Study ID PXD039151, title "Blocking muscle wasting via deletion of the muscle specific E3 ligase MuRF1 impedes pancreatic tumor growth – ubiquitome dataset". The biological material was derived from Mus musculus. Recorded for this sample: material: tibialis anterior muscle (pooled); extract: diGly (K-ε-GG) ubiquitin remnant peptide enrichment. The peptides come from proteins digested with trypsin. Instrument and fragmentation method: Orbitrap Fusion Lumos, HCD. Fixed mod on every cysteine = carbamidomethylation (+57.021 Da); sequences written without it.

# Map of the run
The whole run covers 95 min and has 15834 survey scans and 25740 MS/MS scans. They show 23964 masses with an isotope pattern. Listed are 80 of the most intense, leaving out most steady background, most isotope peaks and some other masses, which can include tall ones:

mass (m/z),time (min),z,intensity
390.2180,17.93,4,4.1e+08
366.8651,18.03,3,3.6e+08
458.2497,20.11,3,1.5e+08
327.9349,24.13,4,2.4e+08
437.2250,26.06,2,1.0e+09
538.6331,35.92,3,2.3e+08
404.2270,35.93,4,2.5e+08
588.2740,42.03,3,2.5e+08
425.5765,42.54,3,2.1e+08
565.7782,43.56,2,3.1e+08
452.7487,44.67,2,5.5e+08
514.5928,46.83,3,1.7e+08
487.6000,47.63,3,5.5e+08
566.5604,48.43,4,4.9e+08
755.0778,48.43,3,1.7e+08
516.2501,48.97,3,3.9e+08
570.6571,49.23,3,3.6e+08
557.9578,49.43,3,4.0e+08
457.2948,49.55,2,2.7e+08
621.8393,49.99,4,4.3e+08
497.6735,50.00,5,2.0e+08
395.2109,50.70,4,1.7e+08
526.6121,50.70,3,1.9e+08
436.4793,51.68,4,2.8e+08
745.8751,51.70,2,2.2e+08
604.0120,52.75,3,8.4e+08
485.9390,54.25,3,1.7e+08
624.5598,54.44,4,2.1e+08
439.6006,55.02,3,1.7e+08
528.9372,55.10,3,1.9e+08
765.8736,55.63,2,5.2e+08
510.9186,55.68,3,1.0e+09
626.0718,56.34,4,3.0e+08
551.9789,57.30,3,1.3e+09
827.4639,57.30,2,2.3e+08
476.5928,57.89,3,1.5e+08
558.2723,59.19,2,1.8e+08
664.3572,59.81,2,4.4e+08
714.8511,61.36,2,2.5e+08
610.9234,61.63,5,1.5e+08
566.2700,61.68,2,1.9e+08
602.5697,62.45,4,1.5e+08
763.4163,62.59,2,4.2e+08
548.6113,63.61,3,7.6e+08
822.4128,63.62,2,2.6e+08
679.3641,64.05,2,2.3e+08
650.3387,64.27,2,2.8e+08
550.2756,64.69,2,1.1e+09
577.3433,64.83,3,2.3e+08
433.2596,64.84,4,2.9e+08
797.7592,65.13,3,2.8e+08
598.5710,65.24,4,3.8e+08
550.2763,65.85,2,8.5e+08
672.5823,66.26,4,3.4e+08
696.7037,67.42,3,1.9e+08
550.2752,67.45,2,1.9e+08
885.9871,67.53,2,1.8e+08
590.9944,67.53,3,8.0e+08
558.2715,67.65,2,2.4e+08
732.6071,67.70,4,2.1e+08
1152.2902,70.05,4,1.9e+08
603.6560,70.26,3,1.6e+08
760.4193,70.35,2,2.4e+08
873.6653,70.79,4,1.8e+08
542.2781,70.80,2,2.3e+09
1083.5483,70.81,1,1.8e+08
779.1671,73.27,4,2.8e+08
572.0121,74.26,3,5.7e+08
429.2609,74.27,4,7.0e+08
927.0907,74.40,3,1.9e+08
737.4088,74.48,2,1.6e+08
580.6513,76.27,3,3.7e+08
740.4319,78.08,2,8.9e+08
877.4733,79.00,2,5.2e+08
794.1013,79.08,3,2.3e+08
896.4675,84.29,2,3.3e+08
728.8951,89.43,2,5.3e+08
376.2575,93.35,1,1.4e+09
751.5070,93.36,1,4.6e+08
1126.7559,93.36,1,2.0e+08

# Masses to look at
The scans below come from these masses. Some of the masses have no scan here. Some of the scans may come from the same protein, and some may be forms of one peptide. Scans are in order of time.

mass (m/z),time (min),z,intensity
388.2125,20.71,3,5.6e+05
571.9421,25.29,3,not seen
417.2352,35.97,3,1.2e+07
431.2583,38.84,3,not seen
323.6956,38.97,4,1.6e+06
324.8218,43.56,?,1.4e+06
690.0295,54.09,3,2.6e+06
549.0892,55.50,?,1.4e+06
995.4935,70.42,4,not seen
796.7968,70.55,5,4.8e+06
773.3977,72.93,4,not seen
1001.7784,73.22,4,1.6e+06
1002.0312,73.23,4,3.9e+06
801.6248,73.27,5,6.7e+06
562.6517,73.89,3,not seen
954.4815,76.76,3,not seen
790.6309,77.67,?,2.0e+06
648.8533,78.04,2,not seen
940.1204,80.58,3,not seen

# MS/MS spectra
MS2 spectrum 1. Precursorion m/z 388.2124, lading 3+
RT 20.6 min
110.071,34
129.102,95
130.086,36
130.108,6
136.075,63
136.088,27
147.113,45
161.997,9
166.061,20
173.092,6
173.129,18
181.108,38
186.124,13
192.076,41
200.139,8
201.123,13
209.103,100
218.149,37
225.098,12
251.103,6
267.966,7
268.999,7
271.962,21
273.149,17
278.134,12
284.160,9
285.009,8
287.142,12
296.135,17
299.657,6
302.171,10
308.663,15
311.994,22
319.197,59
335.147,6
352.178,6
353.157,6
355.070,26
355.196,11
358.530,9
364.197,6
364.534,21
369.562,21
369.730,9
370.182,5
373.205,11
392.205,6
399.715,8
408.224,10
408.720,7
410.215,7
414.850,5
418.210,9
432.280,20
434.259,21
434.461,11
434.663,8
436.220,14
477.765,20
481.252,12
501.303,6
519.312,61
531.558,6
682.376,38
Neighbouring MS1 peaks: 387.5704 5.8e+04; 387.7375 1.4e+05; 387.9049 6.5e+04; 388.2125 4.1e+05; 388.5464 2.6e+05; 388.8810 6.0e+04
Annotated peaks: 147.113: y1+ +K | 218.149: y2+ +A | 319.197: y3+ +T | 432.280: y4+ +I | 519.312: y5+ +S | 682.376: y6+ +Y | 477.765: y9++ +SGK | 364.534: y10+++ +H | 209.103: b2+ +AH | 296.135: b3+ +S | 353.157: b4+ +G | 481.252: b5+ +K | 129.102: y1-H2O+ | 130.086: y1-NH3+ | 200.139: y2-H2O+ | 201.123: y2-NH3+ | 302.171: y3-NH3+ | 501.303: y5-H2O+ | 335.147: b4-H2O+ | 181.108: a2+ | 173.092: internal TA | 186.124: internal GK | 225.098: internal HS | 251.103: internal YS | 373.205: internal SITA | 410.215: internal HSGK | 436.220: internal SGKY | 110.071: imm(H) | 136.075: imm(Y)
Proposed peptides:
- AHSGKYSITAK [very high, 99%]
Source protein: Titin (Ttn, A2ASS6)

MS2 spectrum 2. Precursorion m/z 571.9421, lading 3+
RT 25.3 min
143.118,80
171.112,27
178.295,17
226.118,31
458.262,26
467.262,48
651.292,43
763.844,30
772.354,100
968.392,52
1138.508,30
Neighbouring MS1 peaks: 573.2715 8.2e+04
Annotated peaks: 968.392: y8+ | 1138.508: y10+ +GI | 651.292: y11++ +Y | 772.354: y13++ +NK | 171.112: b2+ +AV | 763.844: y13-NH3++ | 143.118: a2+
Proposed peptides:
- AVNKYGISDECKSDK [high, 90%]
Source protein: Titin (Ttn, A2ASS6)

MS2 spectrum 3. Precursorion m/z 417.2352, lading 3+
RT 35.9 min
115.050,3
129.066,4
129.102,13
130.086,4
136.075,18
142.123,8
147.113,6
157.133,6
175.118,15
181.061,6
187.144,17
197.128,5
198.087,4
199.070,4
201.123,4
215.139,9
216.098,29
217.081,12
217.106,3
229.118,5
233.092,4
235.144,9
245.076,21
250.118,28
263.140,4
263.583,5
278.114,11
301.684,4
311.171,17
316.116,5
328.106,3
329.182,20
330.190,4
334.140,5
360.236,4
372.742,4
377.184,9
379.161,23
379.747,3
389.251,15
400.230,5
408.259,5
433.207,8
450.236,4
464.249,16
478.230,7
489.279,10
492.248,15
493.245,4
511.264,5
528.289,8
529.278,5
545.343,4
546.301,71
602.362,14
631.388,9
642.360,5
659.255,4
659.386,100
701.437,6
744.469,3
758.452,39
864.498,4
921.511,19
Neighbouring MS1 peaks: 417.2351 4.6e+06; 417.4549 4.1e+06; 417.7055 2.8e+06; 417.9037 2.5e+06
Annotated peaks: 175.118: y1+ +R | 546.301: y3+ +EK(gg) | 659.386: y4+ +I | 330.190: y4++ | 758.452: y5+ +V | 921.511: y6+ +Y | 215.139: b2+ +IT | 329.182: b3+ +N | 492.248: b4+ +Y | 400.230: y2-NH3+ | 528.289: y3-H2O+ | 529.278: y3-NH3+ | 642.360: y4-NH3+ | 197.128: b2-H2O+ | 311.171: b3-H2O+ | 187.144: a2+ | 464.249: a4+ | 198.087: internal TN-H2O | 216.098: internal TN | 235.144: internal YV-CO | 250.118: internal NY-CO | 263.140: internal YV | 278.114: internal NY | 377.184: internal NYV | 379.161: internal TNY | 478.230: internal TNYV | 136.075: imm(Y)
Proposed peptides:
- ITNYVIEK(gg)R [low, 50%]
- ITNYVLEK(gg)R [low, 50%]
The sequence fits with Ile and with Leu.
Source protein: Titin (Ttn, A2ASS6)

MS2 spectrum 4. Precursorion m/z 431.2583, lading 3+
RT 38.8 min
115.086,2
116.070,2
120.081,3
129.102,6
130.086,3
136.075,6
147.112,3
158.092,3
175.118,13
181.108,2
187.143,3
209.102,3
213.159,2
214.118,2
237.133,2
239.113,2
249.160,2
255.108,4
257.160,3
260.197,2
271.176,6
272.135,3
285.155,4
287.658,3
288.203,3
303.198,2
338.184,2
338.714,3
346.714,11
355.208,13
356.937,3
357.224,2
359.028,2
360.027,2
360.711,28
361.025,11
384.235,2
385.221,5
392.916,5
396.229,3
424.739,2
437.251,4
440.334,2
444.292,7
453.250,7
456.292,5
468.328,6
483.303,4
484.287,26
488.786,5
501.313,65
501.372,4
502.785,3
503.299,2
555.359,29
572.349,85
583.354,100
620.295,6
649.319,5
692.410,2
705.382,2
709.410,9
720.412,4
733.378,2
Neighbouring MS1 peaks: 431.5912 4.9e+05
Annotated peaks: 175.118: y1+ +R | 288.203: y2+ +I | 444.292: y4+ +GV | 501.313: y5+ +G | 572.349: y6+ +A | 709.410: y7+ +H | 355.208: y7++ | 392.916: y11+++ | 272.135: b2+ +DR | 385.221: b3+ +I | 484.287: b4+ +V | 583.354: b5+ +V | 720.412: b6+ +H | 360.711: b6++ | 396.229: b7++ +A | 424.739: b8++ +G | 453.250: b9++ +G | 502.785: b10++ +V | 158.092: y1-NH3+ | 271.176: y2-NH3+ | 255.108: b2-NH3+ | 357.224: a3+ | 456.292: a4+ | 555.359: a5+ | 181.108: internal HA-CO | 209.102: internal HA | 213.159: internal IV | 214.118: internal GGV | 237.133: internal VH | 285.155: internal AGGV | 468.328: internal RIVV
Proposed peptides:
- DRIVVHAGGVIR [very high, 99%]
Source protein: Titin (Ttn, A2ASS6)

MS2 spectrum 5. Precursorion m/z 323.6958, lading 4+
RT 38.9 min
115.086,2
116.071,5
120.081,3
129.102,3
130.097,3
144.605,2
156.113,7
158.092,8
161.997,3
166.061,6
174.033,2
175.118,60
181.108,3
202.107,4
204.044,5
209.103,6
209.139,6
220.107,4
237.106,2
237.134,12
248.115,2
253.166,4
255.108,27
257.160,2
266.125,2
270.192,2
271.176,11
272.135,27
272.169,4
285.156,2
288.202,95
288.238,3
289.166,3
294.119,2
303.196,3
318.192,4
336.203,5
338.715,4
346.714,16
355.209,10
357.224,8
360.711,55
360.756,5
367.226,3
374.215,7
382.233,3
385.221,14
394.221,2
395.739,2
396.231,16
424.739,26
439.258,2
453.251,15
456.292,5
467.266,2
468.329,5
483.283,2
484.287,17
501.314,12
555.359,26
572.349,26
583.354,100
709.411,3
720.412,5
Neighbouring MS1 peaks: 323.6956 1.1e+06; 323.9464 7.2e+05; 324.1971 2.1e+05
The same neutral mass as scan 4, in a different charge state and at about the same time. Recurring here: scan 4's b8++, b9++, y1+, y2+, y5+, y6+, y7+ and y7++.
Annotated peaks: 175.118: y1+ +R | 288.202: y2+ +I | 144.605: y2++ | 501.314: y5+ +GGV | 572.349: y6+ +A | 709.411: y7+ +H | 355.209: y7++ | 272.135: b2+ +DR | 385.221: b3+ +I | 484.287: b4+ +V | 583.354: b5+ +V | 720.412: b6+ +H | 360.711: b6++ | 396.231: b7++ +A | 424.739: b8++ +G | 453.251: b9++ +G | 158.092: y1-NH3+ | 270.192: y2-H2O+ | 271.176: y2-NH3+ | 255.108: b2-NH3+ | 467.266: b4-NH3+ | 357.224: a3+ | 456.292: a4+ | 555.359: a5+ | 181.108: internal HA-CO | 209.103: internal HA | 209.139: internal VH-CO | 237.134: internal VH | 266.125: internal HAG | 285.156: internal AGGV | 336.203: internal VVH | 468.329: internal RIVV
Proposed peptides:
- DRIVVHAGGVIR [very high, 99%]
Source protein: Titin (Ttn, A2ASS6)

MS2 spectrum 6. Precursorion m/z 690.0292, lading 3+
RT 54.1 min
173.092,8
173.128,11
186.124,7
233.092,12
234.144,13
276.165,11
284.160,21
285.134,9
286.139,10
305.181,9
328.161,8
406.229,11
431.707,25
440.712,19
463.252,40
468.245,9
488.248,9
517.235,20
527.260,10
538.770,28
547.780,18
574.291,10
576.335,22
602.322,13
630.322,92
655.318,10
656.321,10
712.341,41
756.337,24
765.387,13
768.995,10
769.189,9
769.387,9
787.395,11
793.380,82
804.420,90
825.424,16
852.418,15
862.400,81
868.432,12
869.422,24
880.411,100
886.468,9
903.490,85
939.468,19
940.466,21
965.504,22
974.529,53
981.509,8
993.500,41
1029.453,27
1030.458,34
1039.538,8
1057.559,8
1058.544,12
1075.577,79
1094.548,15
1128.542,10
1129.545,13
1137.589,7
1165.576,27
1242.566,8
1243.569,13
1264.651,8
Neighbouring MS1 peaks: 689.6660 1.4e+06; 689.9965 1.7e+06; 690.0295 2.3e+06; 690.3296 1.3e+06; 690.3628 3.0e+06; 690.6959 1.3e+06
Annotated peaks: 234.144: y2+ +SK | 305.181: y3+ +A | 406.229: y4+ +T | 463.252: y5+ +G | 576.335: y6+ +L | 804.420: y8+ +NN | 903.490: y9+ +V | 974.529: y10+ +A | 1075.577: y11+ +T | 517.235: b5+ | 630.322: b6+ +L | 793.380: b7+ +Y | 880.411: b8+ +S | 440.712: b8++ | 993.500: b9+ +I | 1094.548: b10+ +T | 547.780: b10++ | 1165.576: b11+ +A | 1264.651: b12+ +V | 787.395: y8-NH3+ | 886.468: y9-NH3+ | 1057.559: y11-H2O+ | 1058.544: y11-NH3+ | 862.400: b8-H2O+ | 431.707: b8-H2O++ | 488.248: b9-H2O++ | 538.770: b10-H2O++ | 574.291: b11-H2O++ | 602.322: a6+ | 765.387: a7+ | 852.418: a8+ | 965.504: a9+ | 1137.589: a11+ | 173.092: internal TA | 328.161: internal VNN
Proposed peptides:
- RSDTGLYSITAVNNLGTASK [very high, 99%]
Source protein: Titin (Ttn, A2ASS6)
Further peaks fit a co-eluting peptide: HFIEQGINVCLCQSYAK, 3+, precursor 689.67. Ions: 285.134: b2+ | 468.245: y4+ | 527.260: b4+ | 655.318: b5+ | 712.341: b6+ | 756.337: y6+ | 825.424: b7+ | 869.422: y7+ | 939.468: b8+ | 1029.453: y8+ | 1242.566: y10+

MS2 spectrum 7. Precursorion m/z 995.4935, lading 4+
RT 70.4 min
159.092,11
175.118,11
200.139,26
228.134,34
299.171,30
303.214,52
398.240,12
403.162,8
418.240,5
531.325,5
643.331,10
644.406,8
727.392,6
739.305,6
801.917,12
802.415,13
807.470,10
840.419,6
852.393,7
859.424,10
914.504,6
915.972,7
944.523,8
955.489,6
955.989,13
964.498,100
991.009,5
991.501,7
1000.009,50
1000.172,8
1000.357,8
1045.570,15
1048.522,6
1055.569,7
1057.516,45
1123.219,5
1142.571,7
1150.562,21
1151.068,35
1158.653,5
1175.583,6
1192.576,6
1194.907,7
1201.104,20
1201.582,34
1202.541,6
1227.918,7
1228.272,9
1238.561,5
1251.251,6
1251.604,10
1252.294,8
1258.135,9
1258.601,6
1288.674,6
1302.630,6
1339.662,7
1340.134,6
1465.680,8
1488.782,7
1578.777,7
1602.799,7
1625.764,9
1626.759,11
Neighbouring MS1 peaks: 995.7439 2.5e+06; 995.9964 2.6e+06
Annotated peaks: 175.118: y1+ +R | 303.214: y2+ +K | 418.240: y3+ +D | 531.325: y4+ +I | 644.406: y5+ +I | 807.470: y6+ +Y | 944.523: y7+ +H | 1045.570: y8+ +T | 1158.653: y9+ +I | 1488.782: y13+ | 1602.799: y14+ +N | 801.917: y14++ | 859.424: y15++ +D | 915.972: y16++ +L | 964.498: y17++ +P | 643.331: y17+++ | 1000.009: y18++ +A | 1057.516: y19++ +D | 1150.562: y20++ +W | 1201.104: y21++ +T | 1626.759: y28++ | 228.134: b2+ +NL | 299.171: b3+ +A | 398.240: b4+ +V | 727.392: b7+ +TDI | 1055.569: b10+ +KAE | 1302.630: b12+ +SC | 1465.680: b13+ +Y | 1578.777: b14+ +L | 840.419: b15++ +T | 955.489: y17-H2O++ | 955.989: y17-NH3++ | 991.501: y18-NH3++ | 1048.522: y19-H2O++ | 1192.576: y21-NH3++ | 200.139: a2+ | 991.009: precursor-H2O++++ | 403.162: internal TWD | 159.092: imm(W) | 802.415: y14++ iso1 | 1151.068: y20++ iso1
Proposed peptides:
- NLAVTDIKAESCYLTWDAPLDNGGSEITHYIIDKR [very high, 99%]
Source protein: Titin (Ttn, A2ASS6)

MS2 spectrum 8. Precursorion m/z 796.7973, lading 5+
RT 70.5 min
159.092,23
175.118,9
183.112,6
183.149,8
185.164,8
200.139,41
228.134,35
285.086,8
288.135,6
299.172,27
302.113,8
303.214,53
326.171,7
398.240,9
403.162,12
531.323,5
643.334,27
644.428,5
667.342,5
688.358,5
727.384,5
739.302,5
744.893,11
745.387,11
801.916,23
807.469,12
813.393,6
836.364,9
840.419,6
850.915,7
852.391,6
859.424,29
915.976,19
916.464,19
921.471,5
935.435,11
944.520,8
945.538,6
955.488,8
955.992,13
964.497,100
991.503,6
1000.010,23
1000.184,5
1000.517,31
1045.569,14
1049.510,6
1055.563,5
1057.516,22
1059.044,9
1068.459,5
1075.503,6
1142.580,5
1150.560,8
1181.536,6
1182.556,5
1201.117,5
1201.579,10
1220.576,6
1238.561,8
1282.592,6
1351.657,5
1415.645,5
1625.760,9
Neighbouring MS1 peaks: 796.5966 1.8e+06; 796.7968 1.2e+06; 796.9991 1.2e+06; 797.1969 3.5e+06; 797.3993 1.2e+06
Annotated peaks: 175.118: y1+ +R | 303.214: y2+ +K | 531.323: y4+ +ID | 807.469: y6+ +YI | 944.520: y7+ +H | 1045.569: y8+ +T | 744.893: y13++ | 801.916: y14++ +N | 859.424: y15++ +D | 915.976: y16++ +L | 964.497: y17++ +P | 643.334: y17+++ | 1000.010: y18++ +A | 1057.516: y19++ +D | 1150.560: y20++ +W | 228.134: b2+ +NL | 299.172: b3+ +A | 398.240: b4+ +V | 1055.563: b10+ | 840.419: b15++ | 850.915: y15-NH3++ | 955.488: y17-H2O++ | 955.992: y17-NH3++ | 991.503: y18-NH3++ | 200.139: a2+ | 288.135: internal TW | 302.113: internal WD | 326.171: internal PLD | 403.162: internal TWD | 159.092: imm(W) | 1000.517: y18++ iso1
Proposed peptides:
- NLAVTDIKAESCYLTWDAPLDNGGSEITHYIIDKR as its M+1 isotope [very high, 99%]
Source protein: Titin (Ttn, A2ASS6)

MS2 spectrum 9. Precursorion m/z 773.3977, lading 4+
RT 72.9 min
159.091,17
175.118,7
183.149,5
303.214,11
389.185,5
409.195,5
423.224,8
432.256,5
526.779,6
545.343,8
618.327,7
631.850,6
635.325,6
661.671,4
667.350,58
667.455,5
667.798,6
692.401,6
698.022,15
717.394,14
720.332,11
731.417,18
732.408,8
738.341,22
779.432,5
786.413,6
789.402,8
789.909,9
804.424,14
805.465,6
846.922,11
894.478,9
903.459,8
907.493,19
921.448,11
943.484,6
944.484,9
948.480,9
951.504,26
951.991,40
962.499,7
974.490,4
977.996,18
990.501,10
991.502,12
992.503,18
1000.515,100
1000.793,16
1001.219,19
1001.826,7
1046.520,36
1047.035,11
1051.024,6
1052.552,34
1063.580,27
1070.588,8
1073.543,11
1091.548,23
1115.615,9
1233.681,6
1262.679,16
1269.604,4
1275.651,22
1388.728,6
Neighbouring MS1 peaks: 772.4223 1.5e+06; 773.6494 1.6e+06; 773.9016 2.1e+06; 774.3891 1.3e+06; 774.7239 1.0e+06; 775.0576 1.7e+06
Annotated peaks: 175.118: y1+ +R | 303.214: y2+ +K | 432.256: y3+ +E | 545.343: y4+ +L | 731.417: y5+ +W | 894.478: y6+ +Y | 951.504: y7+ +G | 1052.552: y8+ +T | 526.779: y8++ | 1262.679: y10+ +PI | 631.850: y10++ | 789.402: y14++ | 846.922: y15++ +D | 903.459: y16++ +L | 951.991: y17++ +P | 1000.515: y18++ +P | 667.350: y18+++ | 1051.024: y19++ +T | 618.327: b6+ | 717.394: b7+ +V | 804.424: b8+ +S | 990.501: b9+ +W | 1091.548: b10+ +T | 1388.728: y12-H2O+ | 943.484: y17-NH3++ | 991.502: y18-H2O++ | 786.413: b8-H2O+ | 1073.543: b10-H2O+ | 389.185: internal GSML | 423.224: internal PPLD | 159.091: imm(W) | 789.909: y14++ iso1
Proposed peptides:
- TKGSMLVSWTPPLDNGGSPITGYWLEKR [very high, 99%]
Source protein: Titin (Ttn, A2ASS6)

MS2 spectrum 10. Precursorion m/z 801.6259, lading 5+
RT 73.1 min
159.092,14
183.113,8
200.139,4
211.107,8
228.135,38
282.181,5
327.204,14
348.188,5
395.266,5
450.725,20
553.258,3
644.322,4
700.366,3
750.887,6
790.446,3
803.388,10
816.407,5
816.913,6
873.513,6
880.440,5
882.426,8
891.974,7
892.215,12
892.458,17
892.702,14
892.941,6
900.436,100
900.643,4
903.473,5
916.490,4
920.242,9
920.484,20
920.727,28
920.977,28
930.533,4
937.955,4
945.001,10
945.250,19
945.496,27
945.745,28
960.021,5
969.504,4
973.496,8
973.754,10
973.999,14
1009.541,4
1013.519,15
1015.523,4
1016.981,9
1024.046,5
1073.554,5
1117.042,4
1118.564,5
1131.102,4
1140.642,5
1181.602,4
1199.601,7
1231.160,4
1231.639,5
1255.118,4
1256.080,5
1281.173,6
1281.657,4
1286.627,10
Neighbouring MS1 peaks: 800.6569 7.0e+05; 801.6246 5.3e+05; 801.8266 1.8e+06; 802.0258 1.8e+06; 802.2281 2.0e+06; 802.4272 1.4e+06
Annotated peaks: 348.188: y4+ | 803.388: y8+ | 900.436: y9+ +P | 450.725: y9++ | 1013.519: y10+ +L | 1199.601: y11+ +W | 1286.627: y12+ +S | 700.366: y13++ +L | 750.887: y14++ +T | 816.407: y15++ +M | 880.440: y16++ +Q | 937.955: y17++ +D | 1016.981: y19++ +SA | 1117.042: y21++ +SI | 1255.118: y23++ +FE | 228.135: b2+ +LN | 327.204: b3+ +V | 882.426: y9-H2O+ | 1181.602: y11-H2O+ | 211.107: b2-NH3+ | 790.446: b8-NH3+ | 1140.642: b12-NH3+ | 200.139: a2+ | 553.258: internal PPKDD | 159.092: imm(W) | 816.913: y15++ iso1
Proposed peptides:
- LNVLGRPGPPVGPIKFESISADQMTLSWLPPKDDGGSK [high, 90%]
Source protein: Titin (Ttn, A2ASS6)

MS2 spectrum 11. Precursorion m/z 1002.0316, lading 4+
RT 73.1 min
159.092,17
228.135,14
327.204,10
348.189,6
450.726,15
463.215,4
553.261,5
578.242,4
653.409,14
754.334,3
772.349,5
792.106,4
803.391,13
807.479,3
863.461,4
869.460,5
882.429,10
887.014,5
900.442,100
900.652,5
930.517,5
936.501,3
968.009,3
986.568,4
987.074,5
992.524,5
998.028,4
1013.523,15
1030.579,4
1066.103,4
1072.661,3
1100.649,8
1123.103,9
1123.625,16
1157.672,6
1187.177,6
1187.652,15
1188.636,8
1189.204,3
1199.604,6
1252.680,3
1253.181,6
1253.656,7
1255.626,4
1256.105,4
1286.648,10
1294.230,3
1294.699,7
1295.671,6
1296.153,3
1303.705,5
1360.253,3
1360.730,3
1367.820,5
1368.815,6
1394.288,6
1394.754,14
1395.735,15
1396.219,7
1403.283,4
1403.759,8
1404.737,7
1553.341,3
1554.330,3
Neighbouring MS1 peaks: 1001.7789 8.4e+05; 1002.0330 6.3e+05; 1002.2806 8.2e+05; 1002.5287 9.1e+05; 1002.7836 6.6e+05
Annotated peaks: nothing assigned
Proposed peptides: unknown

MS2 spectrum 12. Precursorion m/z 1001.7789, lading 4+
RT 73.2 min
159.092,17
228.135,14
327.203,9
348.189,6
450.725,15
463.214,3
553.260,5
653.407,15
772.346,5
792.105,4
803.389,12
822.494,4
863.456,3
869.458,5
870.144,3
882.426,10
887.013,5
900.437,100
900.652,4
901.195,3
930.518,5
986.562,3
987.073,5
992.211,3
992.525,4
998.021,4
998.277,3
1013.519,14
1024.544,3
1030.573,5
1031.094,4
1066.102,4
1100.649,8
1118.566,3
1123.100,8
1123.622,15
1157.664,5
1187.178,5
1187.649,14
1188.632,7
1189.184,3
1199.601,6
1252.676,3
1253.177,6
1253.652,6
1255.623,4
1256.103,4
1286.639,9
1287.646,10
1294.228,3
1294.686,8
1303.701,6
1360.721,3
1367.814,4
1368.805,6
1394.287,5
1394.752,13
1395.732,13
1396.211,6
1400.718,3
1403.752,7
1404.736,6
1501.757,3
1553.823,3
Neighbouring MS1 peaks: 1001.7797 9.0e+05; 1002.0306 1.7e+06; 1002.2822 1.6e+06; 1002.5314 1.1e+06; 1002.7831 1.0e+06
The same neutral mass as scan 10, in a different charge state and at about the same time. Recurring here: that scan's b3+, y4+, y8+, y9+, y9++, y10+, y11+ and y12+.
Annotated peaks: 348.189: y4+ | 463.214: y5+ +D | 803.389: y8+ +PKD | 900.437: y9+ +P | 450.725: y9++ | 1013.519: y10+ +L | 1199.601: y11+ +W | 1286.639: y12+ +S | 228.135: b2+ +LN | 327.203: b3+ +V | 653.407: b6+ +LGR | 1100.649: b11+ | 1157.664: b12+ +G | 1367.814: b14+ +PI | 986.562: b19++ | 1123.100: b22++ +SAD | 1252.676: b24++ +QM | 882.426: y9-H2O+ | 1294.686: b25-NH3++ | 1394.752: b27-NH3++ | 553.260: internal PPKDD | 159.092: imm(W) | 1253.177: b24++ iso1 | 1287.646: y12+ iso1 | 1368.805: b14+ iso1
Proposed peptides:
- LNVLGRPGPPVGPIKFESISADQMTLSWLPPKDDGGSK [high, 90%]
Source protein: Titin (Ttn, A2ASS6)

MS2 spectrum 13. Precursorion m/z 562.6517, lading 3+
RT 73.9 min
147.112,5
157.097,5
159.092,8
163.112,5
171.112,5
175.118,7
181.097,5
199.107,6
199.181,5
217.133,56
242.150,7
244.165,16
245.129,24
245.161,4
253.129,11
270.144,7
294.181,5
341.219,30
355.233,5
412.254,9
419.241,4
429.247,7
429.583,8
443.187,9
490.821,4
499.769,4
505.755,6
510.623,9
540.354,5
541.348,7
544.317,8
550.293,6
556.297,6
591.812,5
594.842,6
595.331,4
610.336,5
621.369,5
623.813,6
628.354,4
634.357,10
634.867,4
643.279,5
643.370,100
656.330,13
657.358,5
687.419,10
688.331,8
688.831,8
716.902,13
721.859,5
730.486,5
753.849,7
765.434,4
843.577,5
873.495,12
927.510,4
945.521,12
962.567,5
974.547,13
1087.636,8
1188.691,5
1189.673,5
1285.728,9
Annotated peaks: 147.112: y1+ +K | 244.165: y2+ +P | 341.219: y3+ +P | 171.112: y3++ | 412.254: y4+ +A | 540.354: y5+ +K | 687.419: y6+ +F | 873.495: y7+ +W | 974.547: y8+ +T | 1087.636: y9+ +L | 544.317: y9++ | 1188.691: y10+ +T | 594.842: y10++ | 1285.728: y11+ +P | 643.370: y11++ | 716.902: y12++ +F | 765.434: y13++ +P | 510.623: y13+++ | 157.097: b2+ +GV | 634.357: y11-H2O++ | 181.097: internal PT-H2O | 199.107: internal PT | 217.133: internal PF-CO | 245.129: internal PF | 657.358: internal PFPTLT | 159.092: imm(W)
Proposed peptides:
- GVPFPTLTWFKAPPK [very high, 99%]
Source protein: Titin (Ttn, A2ASS6)

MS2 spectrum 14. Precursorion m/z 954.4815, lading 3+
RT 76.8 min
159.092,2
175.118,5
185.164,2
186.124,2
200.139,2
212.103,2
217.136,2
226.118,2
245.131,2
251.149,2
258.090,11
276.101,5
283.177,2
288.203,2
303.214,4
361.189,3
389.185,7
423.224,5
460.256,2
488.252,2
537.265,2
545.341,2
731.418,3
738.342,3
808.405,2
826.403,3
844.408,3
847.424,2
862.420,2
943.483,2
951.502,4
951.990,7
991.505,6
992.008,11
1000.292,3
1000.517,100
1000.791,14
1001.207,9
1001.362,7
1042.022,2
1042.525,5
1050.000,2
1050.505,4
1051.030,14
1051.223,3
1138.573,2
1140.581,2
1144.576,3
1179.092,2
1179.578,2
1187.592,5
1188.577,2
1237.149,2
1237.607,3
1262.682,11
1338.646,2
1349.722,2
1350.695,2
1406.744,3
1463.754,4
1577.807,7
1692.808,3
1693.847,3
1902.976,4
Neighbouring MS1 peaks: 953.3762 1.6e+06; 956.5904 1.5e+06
Against scan 9, this peptide measures about 229.14 Da lighter. Shared peaks include scan 9's y2+, y4+, y5+, y7+, y10+, y17++, y18++ and y19++. Shifted by that mass: that scan's b6+ to 389.185 (b4+ here), b7+ to 488.252 (b5+ here), b10+ to 862.420 (b8+ here).
Annotated peaks: 175.118: y1+ +R | 303.214: y2+ +K | 545.341: y4+ +LE | 731.418: y5+ +W | 951.502: y7+ +GY | 1262.682: y10+ +PIT | 1349.722: y11+ +S | 1406.744: y12+ +G | 1463.754: y13+ +G | 1577.807: y14+ +N | 1692.808: y15+ +D | 1902.976: y17+ +PL | 951.990: y17++ | 1000.517: y18++ +P | 1051.030: y19++ +T | 1187.592: y21++ +SW | 1237.149: y22++ +V | 276.101: b3+ +GSM | 389.185: b4+ +L | 488.252: b5+ +V | 862.420: b8+ +SWT | 943.483: y17-NH3++ | 991.505: y18-H2O++ | 992.008: y18-NH3++ | 1042.022: y19-H2O++ | 1042.525: y19-NH3++ | 1179.092: y21-NH3++ | 1350.695: y24-NH3++ | 258.090: b3-H2O+ | 844.408: b8-H2O+ | 361.189: a4+ | 460.256: a5+ | 217.136: internal ML-CO | 245.131: internal ML | 423.224: internal PPLD | 537.265: internal PPLDN | 159.092: imm(W)
Proposed peptides:
- GSMLVSWTPPLDNGGSPITGYWLEKR [very high, 99%]
Source protein: Titin (Ttn, A2ASS6)

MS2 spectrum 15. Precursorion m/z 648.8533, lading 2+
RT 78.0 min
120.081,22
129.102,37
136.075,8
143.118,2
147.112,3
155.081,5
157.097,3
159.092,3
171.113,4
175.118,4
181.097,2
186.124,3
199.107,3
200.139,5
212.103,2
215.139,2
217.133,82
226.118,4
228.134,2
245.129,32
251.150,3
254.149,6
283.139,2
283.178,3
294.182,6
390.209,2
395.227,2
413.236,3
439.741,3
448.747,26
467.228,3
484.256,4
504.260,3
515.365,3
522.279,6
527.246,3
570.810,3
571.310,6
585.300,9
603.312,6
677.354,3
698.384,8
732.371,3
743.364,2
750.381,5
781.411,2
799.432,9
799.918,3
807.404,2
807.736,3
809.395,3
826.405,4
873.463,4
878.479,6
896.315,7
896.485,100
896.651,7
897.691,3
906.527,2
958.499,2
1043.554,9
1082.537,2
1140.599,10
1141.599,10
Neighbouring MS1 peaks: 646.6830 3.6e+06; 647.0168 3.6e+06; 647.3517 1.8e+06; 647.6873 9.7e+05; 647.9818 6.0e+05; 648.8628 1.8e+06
Compared with scan 13, the neutral mass is about 389.24 Da lighter. The peaks in common include that scan's b2+ and y1+. Shifted by that mass: that scan's y7+ to 484.256 (y3+ here), y8+ to 585.300 (y4+ here), y9+ to 698.384 (y5+ here), y10+ to 799.432 (y6+ here), y11+ to 896.485 (y7+ here).
Annotated peaks: 147.112: y1+ +K | 294.182: y2+ +F | 484.256: y3+ +W(kyn) | 585.300: y4+ +T | 698.384: y5+ +L | 799.432: y6+ +T | 896.485: y7+ +P | 448.747: y7++ | 1043.554: y8+ +F | 522.279: y8++ | 1140.599: y9+ +P | 570.810: y9++ | 157.097: b2+ +GV | 254.149: b3+ +P | 467.228: y3-NH3+ | 781.411: y6-H2O+ | 878.479: y7-H2O+ | 439.741: y7-H2O++ | 129.102: a2+ | 171.113: internal PT-CO | 181.097: internal PT-H2O | 199.107: internal PT | 215.139: internal TL | 217.133: internal PF-CO | 245.129: internal PF | 413.236: internal PTLT | 603.312: internal PTLTW(kyn) | 750.381: internal PTLTW(kyn)F | 120.081: imm(F) | 159.092: imm(W) | 1141.599: y9+ iso1
Proposed peptides:
- GVPFPTLTW(kyn)FK [high, 90%]
Source protein: Titin (Ttn, A2ASS6)

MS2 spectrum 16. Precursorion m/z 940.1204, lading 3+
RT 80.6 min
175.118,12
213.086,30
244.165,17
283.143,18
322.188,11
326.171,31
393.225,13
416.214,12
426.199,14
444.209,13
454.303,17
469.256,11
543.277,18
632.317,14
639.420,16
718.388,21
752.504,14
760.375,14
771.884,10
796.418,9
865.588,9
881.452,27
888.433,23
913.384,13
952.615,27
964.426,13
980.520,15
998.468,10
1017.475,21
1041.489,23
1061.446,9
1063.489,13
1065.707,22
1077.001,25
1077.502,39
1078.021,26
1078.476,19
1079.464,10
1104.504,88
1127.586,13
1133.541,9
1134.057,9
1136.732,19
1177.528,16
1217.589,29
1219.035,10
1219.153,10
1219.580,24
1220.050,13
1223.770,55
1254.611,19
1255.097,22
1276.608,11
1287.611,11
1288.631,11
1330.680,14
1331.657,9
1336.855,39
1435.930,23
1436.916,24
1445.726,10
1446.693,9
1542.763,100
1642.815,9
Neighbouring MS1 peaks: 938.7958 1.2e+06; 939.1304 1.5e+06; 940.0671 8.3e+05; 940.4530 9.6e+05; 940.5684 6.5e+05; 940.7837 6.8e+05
Annotated peaks: 175.118: y1+ +R | 322.188: y2+ +F | 469.256: y3+ +F | 632.317: y4+ +Y | 760.375: y5+ +Q | 888.433: y6+ +Q | 1017.475: y7+ +E | 1104.504: y8+ +S | 1217.589: y9+ +I | 1330.680: y10+ +L | 1445.726: y11+ +D | 1542.763: y12+ +P | 771.884: y12++ | 1254.611: y21++ | 1078.476: b10+ | 1177.528: b11+ +V | 1276.608: b12+ +V | 913.384: b9-H2O+ | 1061.446: b10-NH3+ | 326.171: internal PDL
Proposed peptides:
- VNPNCGSTTFVVPDLISEQQYFFR [very high, 99%]
Source protein: Titin (Ttn, A2ASS6)
Further peaks fit a co-eluting peptide: AGDSIVLSAISILGKPLPK, 2+, precursor 940.07. Ions: 244.165: y2+ | 444.209: b5+ | 454.303: y4+ | 543.277: b6+ | 639.420: y6+ | 752.504: y7+ | 865.588: y8+ | 952.615: y9+ | 1065.707: y10+ | 1223.770: y12+ | 1336.855: y13+ | 1435.930: y14+

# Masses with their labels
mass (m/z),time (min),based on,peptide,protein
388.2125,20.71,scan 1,AHSGKYSITAK,Ttn
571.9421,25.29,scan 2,AVNKYGISDECKSDK,Ttn
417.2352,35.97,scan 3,ITNYVIEK(gg)R (I or L uncertain),Ttn
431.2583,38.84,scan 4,DRIVVHAGGVIR,Ttn
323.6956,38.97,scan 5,DRIVVHAGGVIR,Ttn
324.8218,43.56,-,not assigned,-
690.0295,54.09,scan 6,RSDTGLYSITAVNNLGTASK,Ttn
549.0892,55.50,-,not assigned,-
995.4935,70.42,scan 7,NLAVTDIKAESCYLTWDAPLDNGGSEITHYIIDKR,Ttn
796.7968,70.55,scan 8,NLAVTDIKAESCYLTWDAPLDNGGSEITHYIIDKR as its M+1 isotope,Ttn
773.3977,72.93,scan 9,TKGSMLVSWTPPLDNGGSPITGYWLEKR,Ttn
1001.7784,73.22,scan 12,LNVLGRPGPPVGPIKFESISADQMTLSWLPPKDDGGSK,Ttn
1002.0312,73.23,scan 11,not assigned,-
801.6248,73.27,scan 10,LNVLGRPGPPVGPIKFESISADQMTLSWLPPKDDGGSK,Ttn
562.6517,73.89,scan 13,GVPFPTLTWFKAPPK,Ttn
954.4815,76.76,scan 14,GSMLVSWTPPLDNGGSPITGYWLEKR,Ttn
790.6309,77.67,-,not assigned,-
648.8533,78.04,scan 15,GVPFPTLTW(kyn)FK,Ttn
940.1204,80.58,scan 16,VNPNCGSTTFVVPDLISEQQYFFR,Ttn

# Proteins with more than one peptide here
- Scans 1, 2, 3, 4, 5, 6, 7, 8, 9, 10, 12, 13, 14, 15 and 16: 12 peptides of Titin (Ttn, A2ASS6). These scans cover residues 17292-17326, 17364-17378, 17400-17427, 17673-17683, 17750-17773, 17931-17945, 17977-17996, 18000-18046 and 18321-18332 of its 35213 residues.